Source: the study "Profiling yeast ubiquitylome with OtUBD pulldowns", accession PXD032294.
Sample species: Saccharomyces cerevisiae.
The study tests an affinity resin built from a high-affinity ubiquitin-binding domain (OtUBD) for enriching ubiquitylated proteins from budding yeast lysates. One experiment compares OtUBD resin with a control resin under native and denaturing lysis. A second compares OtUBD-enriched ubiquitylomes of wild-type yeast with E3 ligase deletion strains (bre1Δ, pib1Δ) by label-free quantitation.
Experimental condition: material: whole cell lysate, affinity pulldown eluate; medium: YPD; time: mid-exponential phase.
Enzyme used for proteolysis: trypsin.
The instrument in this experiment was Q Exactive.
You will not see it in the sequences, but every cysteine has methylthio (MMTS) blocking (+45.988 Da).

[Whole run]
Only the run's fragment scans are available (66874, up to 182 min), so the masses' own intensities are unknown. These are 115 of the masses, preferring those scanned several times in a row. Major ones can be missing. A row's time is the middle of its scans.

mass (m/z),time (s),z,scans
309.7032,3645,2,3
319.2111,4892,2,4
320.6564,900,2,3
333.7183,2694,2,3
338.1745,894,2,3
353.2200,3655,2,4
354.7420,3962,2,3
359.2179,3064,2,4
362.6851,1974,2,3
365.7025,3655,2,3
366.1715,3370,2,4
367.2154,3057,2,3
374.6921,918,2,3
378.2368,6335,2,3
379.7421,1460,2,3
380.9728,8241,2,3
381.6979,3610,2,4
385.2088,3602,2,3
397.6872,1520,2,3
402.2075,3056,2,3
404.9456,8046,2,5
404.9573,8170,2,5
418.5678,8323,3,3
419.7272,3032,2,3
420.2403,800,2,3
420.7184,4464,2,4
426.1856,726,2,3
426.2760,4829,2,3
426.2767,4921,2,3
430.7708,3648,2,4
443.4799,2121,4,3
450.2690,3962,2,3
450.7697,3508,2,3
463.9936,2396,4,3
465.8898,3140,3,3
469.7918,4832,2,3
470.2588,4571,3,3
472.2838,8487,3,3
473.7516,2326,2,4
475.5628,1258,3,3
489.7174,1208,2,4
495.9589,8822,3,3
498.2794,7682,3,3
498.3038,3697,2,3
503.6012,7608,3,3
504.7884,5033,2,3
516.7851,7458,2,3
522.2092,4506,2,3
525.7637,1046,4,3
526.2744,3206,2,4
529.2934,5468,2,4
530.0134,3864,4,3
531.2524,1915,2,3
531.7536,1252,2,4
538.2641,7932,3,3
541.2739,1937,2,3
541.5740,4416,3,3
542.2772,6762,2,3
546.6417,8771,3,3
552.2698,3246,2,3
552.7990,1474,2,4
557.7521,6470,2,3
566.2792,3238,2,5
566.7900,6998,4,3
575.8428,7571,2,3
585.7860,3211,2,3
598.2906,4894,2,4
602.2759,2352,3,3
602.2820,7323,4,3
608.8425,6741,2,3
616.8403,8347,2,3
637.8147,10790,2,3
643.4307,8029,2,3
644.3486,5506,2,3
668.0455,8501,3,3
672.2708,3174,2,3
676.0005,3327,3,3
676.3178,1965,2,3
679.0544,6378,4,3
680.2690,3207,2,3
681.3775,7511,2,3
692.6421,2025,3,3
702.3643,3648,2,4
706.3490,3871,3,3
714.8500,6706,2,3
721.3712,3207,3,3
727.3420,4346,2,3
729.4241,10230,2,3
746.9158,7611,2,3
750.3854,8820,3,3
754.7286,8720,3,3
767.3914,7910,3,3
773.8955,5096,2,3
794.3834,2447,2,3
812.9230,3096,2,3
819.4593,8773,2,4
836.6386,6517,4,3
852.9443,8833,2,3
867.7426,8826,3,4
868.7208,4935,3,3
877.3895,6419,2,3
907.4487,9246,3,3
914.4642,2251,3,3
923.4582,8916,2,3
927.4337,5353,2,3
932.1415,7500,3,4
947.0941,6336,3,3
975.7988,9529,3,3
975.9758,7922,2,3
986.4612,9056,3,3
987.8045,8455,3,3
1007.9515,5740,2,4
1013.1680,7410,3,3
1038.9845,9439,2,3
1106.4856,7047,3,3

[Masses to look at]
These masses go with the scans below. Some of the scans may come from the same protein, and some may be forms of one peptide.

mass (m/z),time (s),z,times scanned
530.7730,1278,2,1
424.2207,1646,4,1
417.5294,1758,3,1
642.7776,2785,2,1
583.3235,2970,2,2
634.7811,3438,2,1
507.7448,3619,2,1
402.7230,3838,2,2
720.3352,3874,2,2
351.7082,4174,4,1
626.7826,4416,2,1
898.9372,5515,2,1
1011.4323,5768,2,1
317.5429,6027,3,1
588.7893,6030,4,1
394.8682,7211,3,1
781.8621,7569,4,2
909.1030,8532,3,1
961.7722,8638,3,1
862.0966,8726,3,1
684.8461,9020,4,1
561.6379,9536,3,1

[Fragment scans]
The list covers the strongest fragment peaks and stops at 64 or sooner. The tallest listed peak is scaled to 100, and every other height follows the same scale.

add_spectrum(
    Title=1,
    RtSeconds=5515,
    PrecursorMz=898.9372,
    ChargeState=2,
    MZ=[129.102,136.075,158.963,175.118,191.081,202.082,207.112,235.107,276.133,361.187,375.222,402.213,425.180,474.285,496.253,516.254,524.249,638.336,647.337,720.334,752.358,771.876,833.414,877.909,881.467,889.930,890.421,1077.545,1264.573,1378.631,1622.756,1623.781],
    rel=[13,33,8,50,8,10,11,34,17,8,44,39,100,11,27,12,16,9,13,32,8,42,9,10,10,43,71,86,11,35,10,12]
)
First choice: NSSTSSRPFSVNNPFR
ID confidence: probable, 90%
Source protein: Protein PAL1 (PAL1, Q05518)
Assigned peaks: 1077.545 = y9 | 890.421 = prec-NH3++ | 175.118 = y1 | 889.930 = prec-H2O++ | 402.213 = y3-NH3 | 1378.631 = b13 | 235.107 = internal FS | 720.334 = b7 | 647.337 = y5 | 516.254 = y4-NH3 | 207.112 = internal FS-CO | 1264.573 = b12 | 1622.756 = b15 | 202.082 = b2 | 833.414 = y7

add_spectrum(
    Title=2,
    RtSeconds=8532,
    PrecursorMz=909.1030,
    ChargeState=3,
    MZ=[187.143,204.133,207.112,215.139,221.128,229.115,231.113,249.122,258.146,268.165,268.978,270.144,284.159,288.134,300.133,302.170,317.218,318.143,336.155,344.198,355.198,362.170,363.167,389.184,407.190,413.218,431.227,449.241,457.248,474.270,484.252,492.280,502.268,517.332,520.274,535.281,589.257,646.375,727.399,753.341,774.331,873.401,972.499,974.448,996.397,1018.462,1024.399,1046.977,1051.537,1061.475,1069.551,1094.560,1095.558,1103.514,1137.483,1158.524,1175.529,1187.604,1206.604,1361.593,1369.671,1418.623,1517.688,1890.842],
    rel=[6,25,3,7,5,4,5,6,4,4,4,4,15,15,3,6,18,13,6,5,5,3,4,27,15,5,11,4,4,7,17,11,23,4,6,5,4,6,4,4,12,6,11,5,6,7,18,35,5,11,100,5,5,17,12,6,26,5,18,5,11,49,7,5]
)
First choice: ASFTLIGSSSFEEYHPPNDESLLGK
ID confidence: secure, 99%
Source protein: Dolichyl-diphosphooligosaccharide--protein glycosyltransferase subunit 1 (OST1, P41543)
Assigned peaks: 1069.551 = y10 | 1046.977 = y19++ | 389.184 = b4-H2O | 204.133 = y2 | 502.268 = b5-H2O | 317.218 = y3 | 1206.604 = y11 | 1103.514 = y20++ | 407.190 = b4 | 288.134 = b3-H2O | 318.143 = internal SFT-H2O | 972.499 = y9 | 492.280 = a5 | 1369.671 = y12 | 215.139 = internal TL | 1018.462 = y18++ | 646.375 = y6 | 249.122 = internal FT | 520.274 = b5 | 336.155 = internal SFT | 187.143 = internal TL-CO | 974.448 = b18-NH3++ | 1051.537 = y10-H2O | 221.128 = internal FT-CO | 231.113 = internal FT-H2O | 535.281 = y10++ | 517.332 = y5 | 449.241 = internal SFTL | 258.146 = internal IGS

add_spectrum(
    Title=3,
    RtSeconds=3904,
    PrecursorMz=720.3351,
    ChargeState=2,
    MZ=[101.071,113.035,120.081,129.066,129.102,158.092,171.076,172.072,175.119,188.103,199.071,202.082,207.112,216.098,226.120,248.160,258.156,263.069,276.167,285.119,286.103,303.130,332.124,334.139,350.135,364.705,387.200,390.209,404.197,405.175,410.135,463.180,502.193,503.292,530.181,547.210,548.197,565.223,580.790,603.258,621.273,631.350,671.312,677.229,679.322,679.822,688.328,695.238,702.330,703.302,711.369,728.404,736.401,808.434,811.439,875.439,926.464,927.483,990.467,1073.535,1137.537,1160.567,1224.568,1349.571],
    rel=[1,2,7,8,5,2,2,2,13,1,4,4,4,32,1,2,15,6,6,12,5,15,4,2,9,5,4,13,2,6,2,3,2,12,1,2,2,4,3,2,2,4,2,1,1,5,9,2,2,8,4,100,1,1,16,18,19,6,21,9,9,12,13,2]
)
First choice: TNSFDM(+15.99)PQLNTR
ID confidence: secure, 99%
Source protein: Protein PAL1 (PAL1, Q05518)
Assigned peaks: 728.404 = y6 | 216.098 = b2 | 990.467 = y8 | 926.464 = y8-CH4SO | 875.439 = y7 | 811.439 = y7-CH4SO | 258.156 = y2-H2O | 303.130 = b3 | 175.119 = y1 | 1224.568 = y10 | 390.209 = y3 | 285.119 = b3-H2O | 503.292 = y4 | 1160.567 = y10-CH4SO | 1073.535 = y9-CH4SO | 688.328 = prec-CH4SO++ | 1137.537 = y9 | 350.135 = internal SFD | 120.081 = imm F | 276.167 = y2 | 263.069 = internal DM(+15.99) | 286.103 = b3-NH3 | 364.705 = y6++ | 332.124 = internal SFD-H2O | 565.223 = b5 | 199.071 = b2-NH3 | 202.082 = internal NS | 631.350 = y5 | 410.135 = internal FDM(+15.99) | 695.238 = b6-NH3 | 547.210 = b5-H2O | 158.092 = y1-NH3 | 548.197 = b5-NH3 | 226.120 = internal PQ | 101.071 = imm Q | 188.103 = a2

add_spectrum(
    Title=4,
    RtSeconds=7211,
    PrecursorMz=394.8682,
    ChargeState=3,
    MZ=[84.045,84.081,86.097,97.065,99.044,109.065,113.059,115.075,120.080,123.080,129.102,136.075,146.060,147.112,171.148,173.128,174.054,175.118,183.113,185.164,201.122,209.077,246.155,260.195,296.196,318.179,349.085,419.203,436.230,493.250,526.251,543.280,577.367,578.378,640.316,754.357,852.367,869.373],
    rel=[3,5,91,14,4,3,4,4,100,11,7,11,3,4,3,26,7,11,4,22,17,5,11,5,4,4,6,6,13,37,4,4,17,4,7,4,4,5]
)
First choice: LSLDNFGW(+3.99)AR
ID confidence: probable, 90%
Source protein: Post-transcriptional regulator MKT1 (MKT1, P40850)
Assigned peaks: 120.080 = imm F | 86.097 = imm L/I | 493.250 = y4 | 173.128 = a2 | 201.122 = b2 | 436.230 = y3 | 246.155 = y2 | 175.118 = y1 | 640.316 = y5 | 419.203 = y3-NH3 | 869.373 = y7 | 754.357 = y6 | 852.367 = y7-NH3 | 183.113 = b2-H2O | 543.280 = b5 | 526.251 = b5-NH3 | 296.196 = b3-H2O

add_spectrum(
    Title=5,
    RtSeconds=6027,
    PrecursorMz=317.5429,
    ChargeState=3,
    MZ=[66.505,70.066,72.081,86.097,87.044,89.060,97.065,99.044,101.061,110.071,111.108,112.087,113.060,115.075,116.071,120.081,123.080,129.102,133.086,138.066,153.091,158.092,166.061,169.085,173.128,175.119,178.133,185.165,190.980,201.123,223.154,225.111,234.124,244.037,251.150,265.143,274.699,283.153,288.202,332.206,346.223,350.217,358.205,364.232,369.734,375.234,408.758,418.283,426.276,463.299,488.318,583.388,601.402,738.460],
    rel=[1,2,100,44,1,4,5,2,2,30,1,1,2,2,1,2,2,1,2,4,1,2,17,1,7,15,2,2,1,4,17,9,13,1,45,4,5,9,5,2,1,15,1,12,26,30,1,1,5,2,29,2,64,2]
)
First choice: VLHLLSLR
ID confidence: secure, 99%
Source protein: Protein DSS4 (DSS4, P32601)
Assigned peaks: 72.081 = imm V | 601.402 = y5 | 251.150 = internal LH | 86.097 = imm L/I | 110.071 = imm H | 375.234 = y3 | 488.318 = y4 | 369.734 = y6++ | 223.154 = internal LH-CO | 175.119 = y1 | 350.217 = b3 | 364.232 = internal LHL | 173.128 = internal LS-CO | 426.276 = y7++ | 288.202 = y2 | 201.123 = internal LS | 158.092 = y1-NH3 | 185.165 = a2 | 332.206 = b3-H2O | 583.388 = y5-H2O | 463.299 = b4 | 738.460 = y6 | 358.205 = y3-NH3 | 112.087 = imm R-NH3

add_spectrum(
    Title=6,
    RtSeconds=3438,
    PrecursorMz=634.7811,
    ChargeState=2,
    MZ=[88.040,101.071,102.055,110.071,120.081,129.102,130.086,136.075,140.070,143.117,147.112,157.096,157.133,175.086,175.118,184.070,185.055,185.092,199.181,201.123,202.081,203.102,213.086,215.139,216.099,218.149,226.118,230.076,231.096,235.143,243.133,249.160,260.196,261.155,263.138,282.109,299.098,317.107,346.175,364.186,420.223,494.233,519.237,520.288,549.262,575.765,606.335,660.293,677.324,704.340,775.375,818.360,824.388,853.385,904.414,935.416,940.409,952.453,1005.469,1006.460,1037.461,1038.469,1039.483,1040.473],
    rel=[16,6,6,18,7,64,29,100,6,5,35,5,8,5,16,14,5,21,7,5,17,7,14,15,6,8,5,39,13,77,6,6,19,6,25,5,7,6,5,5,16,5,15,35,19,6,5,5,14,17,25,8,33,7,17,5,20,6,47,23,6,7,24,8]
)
First choice: NDSQFQEW(+15.99)AK
ID confidence: probable, 90%
Source protein: Protein PAL1 (PAL1, Q05518)
Assigned peaks: 129.102 = y1-H2O | 230.076 = b2 | 147.112 = y1 | 824.388 = y6 | 130.086 = y1-NH3 | 1039.483 = y8 | 549.262 = y4 | 202.081 = a2 | 88.040 = imm D | 420.223 = y3 | 677.324 = y5 | 218.149 = y2 | 299.098 = b3-H2O | 120.081 = imm F | 102.055 = imm E | 317.107 = b3 | 101.071 = imm Q | 952.453 = y7 | 660.293 = y5-NH3 | 935.416 = y7-NH3 | 201.123 = y2-NH3

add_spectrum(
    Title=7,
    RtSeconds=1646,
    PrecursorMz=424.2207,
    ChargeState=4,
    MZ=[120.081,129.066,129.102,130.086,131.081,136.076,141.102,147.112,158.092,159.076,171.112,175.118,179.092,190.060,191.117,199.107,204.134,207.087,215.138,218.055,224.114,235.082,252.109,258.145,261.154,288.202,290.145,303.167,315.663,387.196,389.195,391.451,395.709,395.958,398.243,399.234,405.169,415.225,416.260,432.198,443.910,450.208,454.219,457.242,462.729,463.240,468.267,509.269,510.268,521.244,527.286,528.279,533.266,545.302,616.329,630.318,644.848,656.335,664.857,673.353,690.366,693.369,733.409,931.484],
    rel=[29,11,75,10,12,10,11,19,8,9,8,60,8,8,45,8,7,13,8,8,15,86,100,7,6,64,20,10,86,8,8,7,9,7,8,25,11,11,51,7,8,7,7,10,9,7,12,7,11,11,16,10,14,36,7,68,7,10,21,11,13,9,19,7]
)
First choice: NHPTAKEEK(+114.04)EQLR
ID confidence: favoured, 75%
Could also be: NHPTAK(+114.04)EEKEQLR, outside chance, 10%
The doubt is over which residue is modified.
Source protein: Protein PAL1 (PAL1, Q05518)
Assigned peaks (first sequence): 252.109 = b2 | 235.082 = b2-NH3 | 288.202 = y2 | 175.118 = y1 | 416.260 = y3 | 545.302 = y4 | 399.234 = y3-NH3 | 224.114 = a2 | 521.244 = b5 | 673.353 = y10++ | 528.279 = y4-NH3 | 395.709 = y12++++ | 158.092 = y1-NH3 | 171.112 = internal PT-CO | 199.107 = internal PT | 450.208 = b4 | 432.198 = b4-H2O | 454.219 = b8++ | 395.958 = y12++++ M+1 | 258.145 = internal KE

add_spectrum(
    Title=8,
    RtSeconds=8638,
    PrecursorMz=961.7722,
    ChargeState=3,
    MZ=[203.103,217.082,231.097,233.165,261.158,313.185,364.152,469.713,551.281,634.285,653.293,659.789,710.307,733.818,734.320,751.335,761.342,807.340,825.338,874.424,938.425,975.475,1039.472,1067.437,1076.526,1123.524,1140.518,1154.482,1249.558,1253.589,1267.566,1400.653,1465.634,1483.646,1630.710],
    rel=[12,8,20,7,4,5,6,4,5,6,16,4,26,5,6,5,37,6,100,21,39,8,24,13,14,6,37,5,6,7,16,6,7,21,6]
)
First choice: TETSDEKEFSISEFITTIN(+0.98)GSSNM(+15.99)AK
ID confidence: probable, 90%
Source protein: Post-transcriptional regulator MKT1 (MKT1, P40850)
Assigned peaks: 825.338 = y8 | 938.425 = y9 | 1140.518 = y11 | 761.342 = y8-CH4SO | 710.307 = y7 | 1039.472 = y10 | 874.424 = y9-CH4SO | 1483.646 = b13 | 231.097 = b2 | 653.293 = y6 | 1267.566 = b11 | 1076.526 = y11-CH4SO | 1067.437 = b9 | 203.103 = a2 | 975.475 = y10-CH4SO | 217.082 = internal SE | 1465.634 = b13-H2O | 1253.589 = y12 | 233.165 = internal FI-CO | 364.152 = internal EFS | 1630.710 = b14 | 1400.653 = y13 | 734.320 = b13-NH3++ M+1 | 1249.558 = b11-H2O | 807.340 = y8-H2O | 634.285 = b11++ | 1154.482 = b10 | 733.818 = b13-NH3++ | 261.158 = internal FI | 469.713 = y9++

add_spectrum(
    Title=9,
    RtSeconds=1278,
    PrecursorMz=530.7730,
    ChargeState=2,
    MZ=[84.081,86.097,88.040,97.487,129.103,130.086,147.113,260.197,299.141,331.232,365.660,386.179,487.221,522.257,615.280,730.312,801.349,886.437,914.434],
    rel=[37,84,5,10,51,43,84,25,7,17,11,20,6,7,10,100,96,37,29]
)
First choice: RGGDTQDAIK
ID confidence: secure, 99%
Source protein: Protein PAL1 (PAL1, Q05518)
Assigned peaks: 730.312 = b7 | 801.349 = b8 | 86.097 = imm L/I | 147.113 = y1 | 129.103 = y1-H2O | 130.086 = y1-NH3 | 84.081 = imm K-NH3 | 886.437 = a9 | 914.434 = b9 | 260.197 = y2 | 386.179 = b4 | 331.232 = y3 | 365.660 = b7++ | 615.280 = b6 | 299.141 = b6-H2O++ | 522.257 = prec-NH3++ | 88.040 = imm D

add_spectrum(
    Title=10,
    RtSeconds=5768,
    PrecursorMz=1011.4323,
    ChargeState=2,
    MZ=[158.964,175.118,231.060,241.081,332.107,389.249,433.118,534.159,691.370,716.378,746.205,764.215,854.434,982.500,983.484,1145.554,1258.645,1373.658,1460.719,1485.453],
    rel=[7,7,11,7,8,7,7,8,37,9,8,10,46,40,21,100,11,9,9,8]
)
First choice: DDTDDSDIYQYSSQTLR
ID confidence: secure, 99%
Source protein: Protein PAL1 (PAL1, Q05518)
Assigned peaks: 1145.554 = y9 | 854.434 = y7 | 982.500 = y8 | 691.370 = y6 | 1258.645 = y10 | 231.060 = b2 | 764.215 = b7 | 1373.658 = y11 | 746.205 = b7-H2O | 332.107 = b3 | 389.249 = y3 | 175.118 = y1 | 433.118 = internal DDSD

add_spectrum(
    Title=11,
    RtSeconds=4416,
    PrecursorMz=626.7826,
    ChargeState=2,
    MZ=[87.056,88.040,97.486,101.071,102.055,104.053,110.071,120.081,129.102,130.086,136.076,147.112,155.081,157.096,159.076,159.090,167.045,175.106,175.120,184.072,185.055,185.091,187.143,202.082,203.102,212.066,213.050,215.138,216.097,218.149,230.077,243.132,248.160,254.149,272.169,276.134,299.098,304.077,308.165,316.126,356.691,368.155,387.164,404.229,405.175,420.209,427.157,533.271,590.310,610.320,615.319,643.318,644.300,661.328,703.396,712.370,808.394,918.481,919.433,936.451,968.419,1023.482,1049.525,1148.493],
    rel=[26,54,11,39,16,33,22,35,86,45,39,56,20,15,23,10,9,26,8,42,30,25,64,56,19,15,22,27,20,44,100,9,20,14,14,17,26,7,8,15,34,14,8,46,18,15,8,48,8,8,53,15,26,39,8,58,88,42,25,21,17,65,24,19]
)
Compared with scan 6, this peptide measures about 16.00 Da lighter. Recurring here: scan 6's b2, y1 and y2. Moved by the same mass: scan 6's y3 to 404.229, y4 to 533.271, y5 to 661.328, y6 to 808.394, y7 to 936.451.
First choice: NDSQFQEWAK
ID confidence: secure, 99%
Source protein: Protein PAL1 (PAL1, Q05518)
Assigned peaks: 230.077 = b2 | 808.394 = y6 | 129.102 = y1-H2O | 1023.482 = y8 | 147.112 = y1 | 202.082 = a2 | 88.040 = imm D | 533.271 = y4 | 404.229 = y3 | 130.086 = y1-NH3 | 218.149 = y2 | 661.328 = y5 | 101.071 = imm Q | 120.081 = imm F | 644.300 = y5-NH3 | 87.056 = a1 | 299.098 = b3-H2O | 919.433 = y7-NH3 | 213.050 = b2-NH3 | 936.451 = y7 | 216.097 = internal SQ | 405.175 = internal FQE | 276.134 = internal QF | 102.055 = imm E | 316.126 = internal EW | 643.318 = y5-H2O | 212.066 = b2-H2O | 159.090 = imm W | 427.157 = b4-H2O | 387.164 = internal EWA

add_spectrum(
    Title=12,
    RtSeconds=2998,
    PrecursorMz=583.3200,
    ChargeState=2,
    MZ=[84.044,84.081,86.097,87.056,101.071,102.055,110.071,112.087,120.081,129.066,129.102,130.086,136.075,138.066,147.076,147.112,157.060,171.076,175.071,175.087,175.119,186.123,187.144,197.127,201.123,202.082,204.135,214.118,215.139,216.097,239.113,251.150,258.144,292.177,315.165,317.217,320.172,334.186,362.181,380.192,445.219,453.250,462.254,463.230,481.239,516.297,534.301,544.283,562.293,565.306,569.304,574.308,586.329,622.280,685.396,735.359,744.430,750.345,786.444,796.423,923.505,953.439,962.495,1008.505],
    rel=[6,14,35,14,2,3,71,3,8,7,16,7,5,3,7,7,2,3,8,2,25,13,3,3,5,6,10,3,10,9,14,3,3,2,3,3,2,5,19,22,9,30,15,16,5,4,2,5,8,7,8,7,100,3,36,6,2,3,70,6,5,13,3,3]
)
First choice: ELHTVPSNLR
ID confidence: secure, 99%
Source protein: Myo-inositol transporter 1 (ITR1, P30605)
Assigned peaks: 586.329 = y5 | 110.071 = imm H | 786.444 = y7 | 685.396 = y6 | 86.097 = imm L/I | 453.250 = y8-H2O++ | 175.119 = y1 | 380.192 = b3 | 362.181 = b3-H2O | 463.230 = b4-H2O | 462.254 = y8++ | 239.113 = internal HT | 87.056 = imm N | 215.139 = a2 | 562.293 = b5-H2O | 569.304 = y5-NH3 | 574.308 = prec-H2O++ | 202.082 = internal SN | 84.044 = imm E-H2O | 201.123 = internal TV | 481.239 = b4 | 923.505 = y8 | 112.087 = imm R-NH3 | 315.165 = internal SNL | 102.055 = a1 | 251.150 = internal LH | 197.127 = internal VP

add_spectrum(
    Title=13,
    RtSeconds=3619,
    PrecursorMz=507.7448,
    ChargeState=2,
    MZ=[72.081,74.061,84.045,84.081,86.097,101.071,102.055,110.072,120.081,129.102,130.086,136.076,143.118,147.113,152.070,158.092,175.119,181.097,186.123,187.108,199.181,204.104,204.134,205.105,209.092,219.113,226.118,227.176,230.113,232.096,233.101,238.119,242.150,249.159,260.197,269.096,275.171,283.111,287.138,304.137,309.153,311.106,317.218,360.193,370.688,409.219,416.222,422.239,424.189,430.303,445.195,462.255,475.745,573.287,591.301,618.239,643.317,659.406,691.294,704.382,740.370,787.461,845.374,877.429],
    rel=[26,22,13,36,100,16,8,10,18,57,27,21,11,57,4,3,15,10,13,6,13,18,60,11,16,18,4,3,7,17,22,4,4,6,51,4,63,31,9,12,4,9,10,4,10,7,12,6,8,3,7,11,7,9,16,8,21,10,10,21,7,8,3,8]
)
First choice: M(+15.99)YLESDLK
ID confidence: secure, 99%
Source protein: Post-transcriptional regulator MKT1 (MKT1, P40850)
Assigned peaks: 86.097 = imm L/I | 129.102 = y1-H2O | 147.113 = y1 | 260.197 = y2 | 84.081 = imm K-NH3 | 283.111 = a2 | 130.086 = y1-NH3 | 704.382 = y6 | 136.076 = imm Y | 591.301 = y5 | 84.045 = imm E-H2O | 462.255 = y4 | 691.294 = b6-CH4SO | 311.106 = b2 | 573.287 = y5-H2O | 424.189 = b3 | 102.055 = imm E | 445.195 = internal LESD | 475.745 = prec-CH4SO++ | 360.193 = b3-CH4SO

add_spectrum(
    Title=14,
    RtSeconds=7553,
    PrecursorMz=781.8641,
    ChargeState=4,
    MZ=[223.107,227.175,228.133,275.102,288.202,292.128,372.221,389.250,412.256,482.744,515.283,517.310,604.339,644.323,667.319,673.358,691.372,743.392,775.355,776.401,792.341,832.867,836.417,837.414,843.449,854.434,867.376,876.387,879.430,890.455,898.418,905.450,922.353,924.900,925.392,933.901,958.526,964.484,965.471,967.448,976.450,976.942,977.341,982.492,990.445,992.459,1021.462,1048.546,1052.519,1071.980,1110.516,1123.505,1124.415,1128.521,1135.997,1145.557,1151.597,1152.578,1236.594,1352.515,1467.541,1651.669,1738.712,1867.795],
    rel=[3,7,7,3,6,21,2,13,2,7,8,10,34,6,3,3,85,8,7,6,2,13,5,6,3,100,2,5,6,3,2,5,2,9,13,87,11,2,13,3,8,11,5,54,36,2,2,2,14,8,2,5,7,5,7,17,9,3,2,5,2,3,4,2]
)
Relative to scan 10, this peptide measures about 1102.58 Da heavier. Recurring here: scan 10's y3, y6, y7, y8 and y9.
First choice: KSALDEVFGRDDTDDSDIYQYSSQTLR
ID confidence: secure, 99%
Source protein: Protein PAL1 (PAL1, Q05518)
Assigned peaks: 854.434 = y7 | 933.901 = b17++ | 691.372 = y6 | 982.492 = y8 | 990.445 = b18++ | 604.339 = y5 | 292.128 = internal YQ | 1145.557 = y9 | 389.250 = y3 | 925.392 = b17-NH3++ | 965.471 = y8-NH3 | 832.867 = b15++ | 517.310 = y4 | 924.900 = b17-H2O++ | 515.283 = b5 | 743.392 = b7 | 1071.980 = b19++ | 775.355 = b14++ | 482.744 = y8-H2O++ | 1135.997 = b20++ | 288.202 = y2 | 644.323 = b6 | 837.414 = y7-NH3 | 836.417 = y7-H2O | 1128.521 = y9-NH3 | 876.387 = b16++ | 667.319 = b12++ | 673.358 = y6-H2O | 890.455 = b8 | 372.221 = y3-NH3 | 867.376 = b16-H2O++ | 964.484 = y8-H2O

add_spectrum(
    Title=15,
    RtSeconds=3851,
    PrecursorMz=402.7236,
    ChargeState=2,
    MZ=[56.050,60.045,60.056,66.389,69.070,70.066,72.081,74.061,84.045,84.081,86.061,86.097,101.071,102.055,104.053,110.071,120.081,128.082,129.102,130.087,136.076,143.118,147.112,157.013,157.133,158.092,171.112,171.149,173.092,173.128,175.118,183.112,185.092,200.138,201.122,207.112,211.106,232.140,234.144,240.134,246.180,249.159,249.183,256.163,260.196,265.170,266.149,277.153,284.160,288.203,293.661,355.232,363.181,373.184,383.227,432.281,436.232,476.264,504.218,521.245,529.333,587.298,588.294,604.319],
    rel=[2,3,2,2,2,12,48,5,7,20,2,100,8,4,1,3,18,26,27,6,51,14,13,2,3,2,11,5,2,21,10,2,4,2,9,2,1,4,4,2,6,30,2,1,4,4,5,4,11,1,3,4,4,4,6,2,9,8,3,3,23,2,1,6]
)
First choice: SLQIMGR
ID confidence: probable, 95%
Source protein: Protein DSS4 (DSS4, P32601)
Assigned peaks: 86.097 = imm L/I | 173.128 = a2 | 175.118 = y1 | 201.122 = b2 | 476.264 = y4 | 101.071 = imm Q | 84.045 = imm Q-NH3 | 604.319 = y5 | 363.181 = y3 | 355.232 = internal LQI | 232.140 = y2 | 60.045 = a1 | 158.092 = y1-NH3 | 587.298 = y5-NH3 | 183.112 = b2-H2O | 104.053 = imm M

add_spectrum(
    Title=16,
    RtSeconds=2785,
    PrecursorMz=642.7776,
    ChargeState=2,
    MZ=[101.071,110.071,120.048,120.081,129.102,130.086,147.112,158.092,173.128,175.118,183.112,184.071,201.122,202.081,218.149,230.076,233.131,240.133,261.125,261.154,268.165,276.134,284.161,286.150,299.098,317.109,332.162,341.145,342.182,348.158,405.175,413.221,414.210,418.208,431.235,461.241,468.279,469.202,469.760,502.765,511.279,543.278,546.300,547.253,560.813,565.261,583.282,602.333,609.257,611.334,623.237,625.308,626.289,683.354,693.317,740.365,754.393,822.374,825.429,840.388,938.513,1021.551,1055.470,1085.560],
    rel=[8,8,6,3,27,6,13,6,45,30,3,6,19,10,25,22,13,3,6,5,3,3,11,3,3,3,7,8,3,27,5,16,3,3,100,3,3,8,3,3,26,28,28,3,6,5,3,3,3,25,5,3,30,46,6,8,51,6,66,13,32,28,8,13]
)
Relative to scan 11, the neutral mass is about 31.99 Da heavier. Recurring here: that scan's b2, y1 and y2. Shifted by that mass: scan 11's y4 to 565.261, y5 to 693.317, y6 to 840.388, y8 to 1055.470.
First choice: NDSQFQEW(+31.99)AK
ID confidence: probable, 90%
Source protein: Protein PAL1 (PAL1, Q05518)
Assigned peaks: 129.102 = y1-H2O | 218.149 = y2 | 230.076 = b2 | 201.122 = y2-NH3 | 840.388 = y6 | 147.112 = y1 | 202.081 = a2 | 1055.470 = y8 | 101.071 = imm Q | 822.374 = y6-H2O | 693.317 = y5 | 130.086 = y1-NH3 | 565.261 = y4 | 418.208 = y3-H2O | 317.109 = b3 | 547.253 = y4-H2O | 299.098 = b3-H2O | 120.081 = imm F

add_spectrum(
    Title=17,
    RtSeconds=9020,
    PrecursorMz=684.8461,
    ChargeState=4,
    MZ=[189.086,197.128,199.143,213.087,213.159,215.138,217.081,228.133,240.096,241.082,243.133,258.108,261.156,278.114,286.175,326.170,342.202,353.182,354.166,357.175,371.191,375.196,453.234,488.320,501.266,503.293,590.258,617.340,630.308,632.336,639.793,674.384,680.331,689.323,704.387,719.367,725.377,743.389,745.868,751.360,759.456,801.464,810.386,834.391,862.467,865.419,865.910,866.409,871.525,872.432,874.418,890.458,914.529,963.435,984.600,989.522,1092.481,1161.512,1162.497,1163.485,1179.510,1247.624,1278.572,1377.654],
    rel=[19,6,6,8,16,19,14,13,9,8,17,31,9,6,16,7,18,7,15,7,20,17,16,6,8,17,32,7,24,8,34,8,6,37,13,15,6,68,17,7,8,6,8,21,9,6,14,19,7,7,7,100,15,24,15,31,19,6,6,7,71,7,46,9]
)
First choice: DTGKVELFVQEIVVSEEDSEKNNK
ID confidence: secure, 99%
Source protein: Post-transcriptional regulator MKT1 (MKT1, P40850)
Assigned peaks: 890.458 = b8 | 1179.510 = y10 | 743.389 = b7 | 1278.572 = y11 | 689.323 = y12++ | 639.793 = y11++ | 590.258 = y10++ | 258.108 = internal QE | 989.522 = b9 | 963.435 = y8 | 630.308 = b6 | 834.391 = y7 | 371.191 = internal QEI | 866.409 = y15-NH3++ M+1 | 189.086 = a2 | 215.138 = internal EL-CO | 1092.481 = y9 | 342.202 = internal VEL | 745.868 = y13++ | 503.293 = y4 | 243.133 = internal EL | 375.196 = y3 | 213.159 = internal IV | 286.175 = internal VVS | 719.367 = y6 | 865.910 = y15-NH3++ | 217.081 = b2 | 228.133 = internal VQ | 862.467 = a8 | 240.096 = internal QE-H2O | 1377.654 = y12 | 261.156 = y2 | 501.266 = b5 | 632.336 = y5 | 810.386 = y14++ | 357.175 = internal VQE | 353.182 = internal QEI-H2O | 874.418 = y15++ | 865.419 = y15-H2O++ | 725.377 = b7-H2O | 199.143 = internal VV

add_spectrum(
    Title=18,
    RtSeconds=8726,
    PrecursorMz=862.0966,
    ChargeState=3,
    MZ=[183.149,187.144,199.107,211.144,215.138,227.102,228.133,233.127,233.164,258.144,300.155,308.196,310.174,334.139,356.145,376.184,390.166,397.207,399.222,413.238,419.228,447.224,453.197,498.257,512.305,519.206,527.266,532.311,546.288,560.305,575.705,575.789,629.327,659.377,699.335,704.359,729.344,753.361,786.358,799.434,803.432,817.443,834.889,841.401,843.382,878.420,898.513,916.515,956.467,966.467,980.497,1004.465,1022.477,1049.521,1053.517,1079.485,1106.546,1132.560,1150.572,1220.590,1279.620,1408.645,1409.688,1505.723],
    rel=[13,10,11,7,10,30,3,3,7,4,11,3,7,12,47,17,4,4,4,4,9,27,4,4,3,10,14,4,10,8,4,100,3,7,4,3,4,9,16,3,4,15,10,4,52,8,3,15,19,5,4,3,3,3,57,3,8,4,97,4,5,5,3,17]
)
First choice: LFDAIVTGVYPEEPPLGGGSSTSYK
ID confidence: secure, 99%
Source protein: Post-transcriptional regulator MKT1 (MKT1, P40850)
Assigned peaks: 575.789 = y12++ | 1150.572 = y12 | 1053.517 = y11 | 843.382 = y9 | 356.145 = internal PEE | 227.102 = internal PE | 447.224 = b4 | 956.467 = y10 | 376.184 = b3 | 1505.723 = y15 | 786.358 = y8 | 916.515 = b9 | 817.443 = b8 | 527.266 = y11++ | 183.149 = internal PL-CO | 334.139 = internal FDA | 300.155 = internal DAI | 199.107 = y3++ | 519.206 = internal YPEE | 834.889 = y16++ | 753.361 = y15++ | 419.228 = a4 | 560.305 = b5 | 211.144 = internal PL | 659.377 = b6 | 310.174 = y2 | 233.164 = a2 | 1279.620 = y13 | 1408.645 = y14 | 453.197 = internal PEEP | 258.144 = internal VTG | 532.311 = a5 | 397.207 = y3 | 498.257 = y4 | 390.166 = internal YPE | 1132.560 = y12-H2O | 729.344 = y7 | 399.222 = internal DAIV | 228.133 = internal LGG | 308.196 = internal PPL | 799.434 = b8-H2O | 1004.465 = y20-NH3++ | 898.513 = b9-H2O

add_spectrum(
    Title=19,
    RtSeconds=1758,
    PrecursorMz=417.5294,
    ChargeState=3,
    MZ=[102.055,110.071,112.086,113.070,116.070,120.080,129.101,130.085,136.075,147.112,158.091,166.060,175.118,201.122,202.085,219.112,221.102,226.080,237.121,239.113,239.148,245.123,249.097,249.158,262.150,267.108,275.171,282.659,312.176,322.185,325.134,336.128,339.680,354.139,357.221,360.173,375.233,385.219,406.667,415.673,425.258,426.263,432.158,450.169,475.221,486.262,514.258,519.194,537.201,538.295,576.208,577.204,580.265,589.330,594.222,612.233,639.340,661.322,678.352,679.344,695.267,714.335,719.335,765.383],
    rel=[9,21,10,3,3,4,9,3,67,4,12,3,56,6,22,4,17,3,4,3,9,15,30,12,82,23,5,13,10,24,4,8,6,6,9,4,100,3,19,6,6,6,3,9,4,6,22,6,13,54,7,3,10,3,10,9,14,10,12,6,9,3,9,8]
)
First choice: EHSNSGTYISR
ID confidence: secure, 99%
Source protein: Protein PAL1 (PAL1, Q05518)
Assigned peaks: 375.233 = y3 | 262.150 = y2 | 136.075 = imm Y | 175.118 = y1 | 538.295 = y4 | 249.097 = b2-H2O | 267.108 = b2 | 110.071 = imm H | 245.123 = y2-NH3 | 639.340 = y5 | 537.201 = b5-H2O | 158.091 = y1-NH3 | 678.352 = y6-H2O | 594.222 = b6-H2O | 112.086 = imm R-NH3 | 612.233 = b6 | 450.169 = b4-H2O | 102.055 = a1 | 357.221 = y3-H2O | 695.267 = b7-H2O | 336.128 = b3-H2O | 765.383 = y7-H2O | 354.139 = b3 | 201.122 = internal IS | 339.680 = y6-H2O++ | 226.080 = b4-NH3++ | 239.113 = a2

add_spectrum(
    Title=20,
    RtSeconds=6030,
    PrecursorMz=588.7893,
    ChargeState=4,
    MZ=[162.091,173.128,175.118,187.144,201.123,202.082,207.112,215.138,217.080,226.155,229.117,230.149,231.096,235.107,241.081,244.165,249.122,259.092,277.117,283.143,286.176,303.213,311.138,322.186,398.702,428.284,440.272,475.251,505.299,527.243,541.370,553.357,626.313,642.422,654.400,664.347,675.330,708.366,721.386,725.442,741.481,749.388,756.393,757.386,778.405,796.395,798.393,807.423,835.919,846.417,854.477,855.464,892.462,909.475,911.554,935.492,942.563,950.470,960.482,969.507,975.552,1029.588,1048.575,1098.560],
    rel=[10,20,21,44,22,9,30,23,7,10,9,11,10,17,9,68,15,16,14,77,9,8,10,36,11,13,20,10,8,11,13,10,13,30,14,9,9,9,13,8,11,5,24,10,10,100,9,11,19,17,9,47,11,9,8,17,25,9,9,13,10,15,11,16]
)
First choice: YFEEIDDLTKEDEATIHKR
ID confidence: secure, 99%
Source protein: DNA topoisomerase 1 (TOP1, P04786)
Assigned peaks: 283.143 = a2 | 175.118 = y1 | 440.272 = y3 | 835.919 = y14++ | 1098.560 = y9 | 654.400 = y5 | 969.507 = y8 | 892.462 = y15++ | 778.405 = y13++ | 311.138 = b2 | 553.357 = y4 | 664.347 = y11++ | 286.176 = internal ATI | 854.477 = y7 | 725.442 = y6 | 303.213 = y2

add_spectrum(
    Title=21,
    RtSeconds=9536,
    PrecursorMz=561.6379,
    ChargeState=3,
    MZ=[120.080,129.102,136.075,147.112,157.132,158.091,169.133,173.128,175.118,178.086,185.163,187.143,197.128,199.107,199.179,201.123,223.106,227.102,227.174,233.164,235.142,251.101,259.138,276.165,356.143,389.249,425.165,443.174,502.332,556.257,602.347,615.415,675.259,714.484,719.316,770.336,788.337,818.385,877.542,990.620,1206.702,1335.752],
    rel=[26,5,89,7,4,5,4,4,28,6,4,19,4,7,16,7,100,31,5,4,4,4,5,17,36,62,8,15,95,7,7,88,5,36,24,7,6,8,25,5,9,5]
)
First choice: SYPEESLYVLLITR
ID confidence: secure, 99%
Source protein: Post-transcriptional regulator MKT1 (MKT1, P40850)
Assigned peaks: 223.106 = a2 | 502.332 = y4 | 136.075 = imm Y | 615.415 = y5 | 389.249 = y3 | 714.484 = y6 | 356.143 = internal PEE | 227.102 = internal PE | 175.118 = y1 | 877.542 = y7 | 719.316 = internal PEESLY | 276.165 = y2 | 199.179 = internal LL-CO | 443.174 = internal PEES | 1206.702 = y10 | 556.257 = internal PEESL | 199.107 = internal PE-CO | 201.123 = internal SL | 788.337 = b7-H2O | 1335.752 = y11 | 158.091 = y1-NH3 | 990.620 = y8 | 227.174 = internal LL | 675.259 = b6-H2O | 259.138 = y2-NH3 | 173.128 = internal SL-CO | 251.101 = b2

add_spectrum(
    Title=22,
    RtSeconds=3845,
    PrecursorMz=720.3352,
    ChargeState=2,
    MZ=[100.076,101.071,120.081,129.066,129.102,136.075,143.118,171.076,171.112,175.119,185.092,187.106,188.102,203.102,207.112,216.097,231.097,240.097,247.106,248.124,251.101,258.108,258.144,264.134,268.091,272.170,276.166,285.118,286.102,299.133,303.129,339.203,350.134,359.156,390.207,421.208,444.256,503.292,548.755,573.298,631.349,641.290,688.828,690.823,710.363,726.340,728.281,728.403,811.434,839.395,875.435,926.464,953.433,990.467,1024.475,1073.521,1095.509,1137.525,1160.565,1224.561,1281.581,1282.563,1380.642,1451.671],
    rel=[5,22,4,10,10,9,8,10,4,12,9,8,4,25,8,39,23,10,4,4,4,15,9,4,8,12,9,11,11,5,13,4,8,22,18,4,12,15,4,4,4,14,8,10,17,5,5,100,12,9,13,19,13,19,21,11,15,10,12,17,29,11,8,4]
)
Same precursor as scan 3. The peaks in common include that scan's y3, y4, y5, y6, y7, y8, y9 and y10.
First choice: TNSFDM(+15.99)PQLNTR
ID confidence: secure, 99%
Source protein: Protein PAL1 (PAL1, Q05518)
Assigned peaks: 728.403 = y6 | 216.097 = b2 | 101.071 = imm Q | 926.464 = y8-CH4SO | 990.467 = y8 | 390.207 = y3 | 1224.561 = y10 | 503.292 = y4 | 303.129 = b3 | 875.435 = y7 | 1160.565 = y10-CH4SO | 811.434 = y7-CH4SO | 175.119 = y1 | 286.102 = b3-NH3 | 285.118 = b3-H2O | 1137.525 = y9 | 276.166 = y2 | 350.134 = internal SFD | 120.081 = imm F | 339.203 = internal PQL | 631.349 = y5 | 188.102 = a2

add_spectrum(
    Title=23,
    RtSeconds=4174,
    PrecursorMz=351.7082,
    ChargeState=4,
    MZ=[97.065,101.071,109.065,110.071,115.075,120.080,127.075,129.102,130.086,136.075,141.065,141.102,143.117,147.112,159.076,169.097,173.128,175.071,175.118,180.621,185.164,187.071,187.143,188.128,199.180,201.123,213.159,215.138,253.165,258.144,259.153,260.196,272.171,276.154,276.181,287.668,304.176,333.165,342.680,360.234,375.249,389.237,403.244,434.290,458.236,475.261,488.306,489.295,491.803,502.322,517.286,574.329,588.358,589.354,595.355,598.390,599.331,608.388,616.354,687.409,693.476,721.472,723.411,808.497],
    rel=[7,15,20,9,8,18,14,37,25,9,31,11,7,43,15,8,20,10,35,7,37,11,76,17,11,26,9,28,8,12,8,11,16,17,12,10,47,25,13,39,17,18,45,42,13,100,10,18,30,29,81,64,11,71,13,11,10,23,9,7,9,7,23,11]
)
First choice: RFVNVTLVN(+0.98)GKR
ID confidence: secure, 99%
Source protein: Small ribosomal subunit protein eS30A (RPS30A, P0CX33)
Assigned peaks: 475.261 = y4 | 517.286 = b4 | 574.329 = y5 | 304.176 = b2 | 403.244 = b3 | 360.234 = y3 | 175.118 = y1 | 120.080 = imm F | 489.295 = a4 | 375.249 = a3 | 458.236 = y4-NH3 | 276.181 = a2 | 588.358 = a5 | 287.668 = y5++ | 599.331 = b5-NH3 | 616.354 = b5 | 180.621 = y3++ | 687.409 = y6

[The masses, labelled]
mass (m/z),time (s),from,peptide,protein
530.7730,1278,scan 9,RGGDTQDAIK,PAL1
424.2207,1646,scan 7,NHPTAKEEK(+114.04)EQLR (site uncertain),PAL1
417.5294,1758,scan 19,EHSNSGTYISR,PAL1
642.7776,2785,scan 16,NDSQFQEW(+31.99)AK,PAL1
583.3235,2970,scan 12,ELHTVPSNLR,ITR1
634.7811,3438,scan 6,NDSQFQEW(+15.99)AK,PAL1
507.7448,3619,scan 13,M(+15.99)YLESDLK,MKT1
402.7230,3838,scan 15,SLQIMGR,DSS4
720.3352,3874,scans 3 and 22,TNSFDM(+15.99)PQLNTR,PAL1
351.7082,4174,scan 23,RFVNVTLVN(+0.98)GKR,RPS30A
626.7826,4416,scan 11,NDSQFQEWAK,PAL1
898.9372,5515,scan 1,NSSTSSRPFSVNNPFR,PAL1
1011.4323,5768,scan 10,DDTDDSDIYQYSSQTLR,PAL1
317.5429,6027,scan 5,VLHLLSLR,DSS4
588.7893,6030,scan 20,YFEEIDDLTKEDEATIHKR,TOP1
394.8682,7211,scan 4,LSLDNFGW(+3.99)AR,MKT1
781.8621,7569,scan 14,KSALDEVFGRDDTDDSDIYQYSSQTLR,PAL1
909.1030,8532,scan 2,ASFTLIGSSSFEEYHPPNDESLLGK,OST1
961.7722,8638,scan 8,TETSDEKEFSISEFITTIN(+0.98)GSSNM(+15.99)AK,MKT1
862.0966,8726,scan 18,LFDAIVTGVYPEEPPLGGGSSTSYK,MKT1
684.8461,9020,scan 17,DTGKVELFVQEIVVSEEDSEKNNK,MKT1
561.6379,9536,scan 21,SYPEESLYVLLITR,MKT1

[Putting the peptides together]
- Scans 1, 3, 6, 7, 9, 10, 11, 14, 16, 19 and 22: 8 peptides of Protein PAL1 (PAL1, Q05518). These scans cover residues 5-20, 33-42, 47-58, 130-142, 193-203 and 292-328 of its 499 residues.
- Scans 4, 8, 13, 17, 18 and 21: 6 peptides of Post-transcriptional regulator MKT1 (MKT1, P40850). These scans cover residues 61-68, 330-353, 429-453, 517-542, 649-662 and 718-727 of its 830 residues.
- Scans 5 and 15: 2 peptides of Protein DSS4 (DSS4, P32601). These scans cover residues 128-142 of its 143 residues.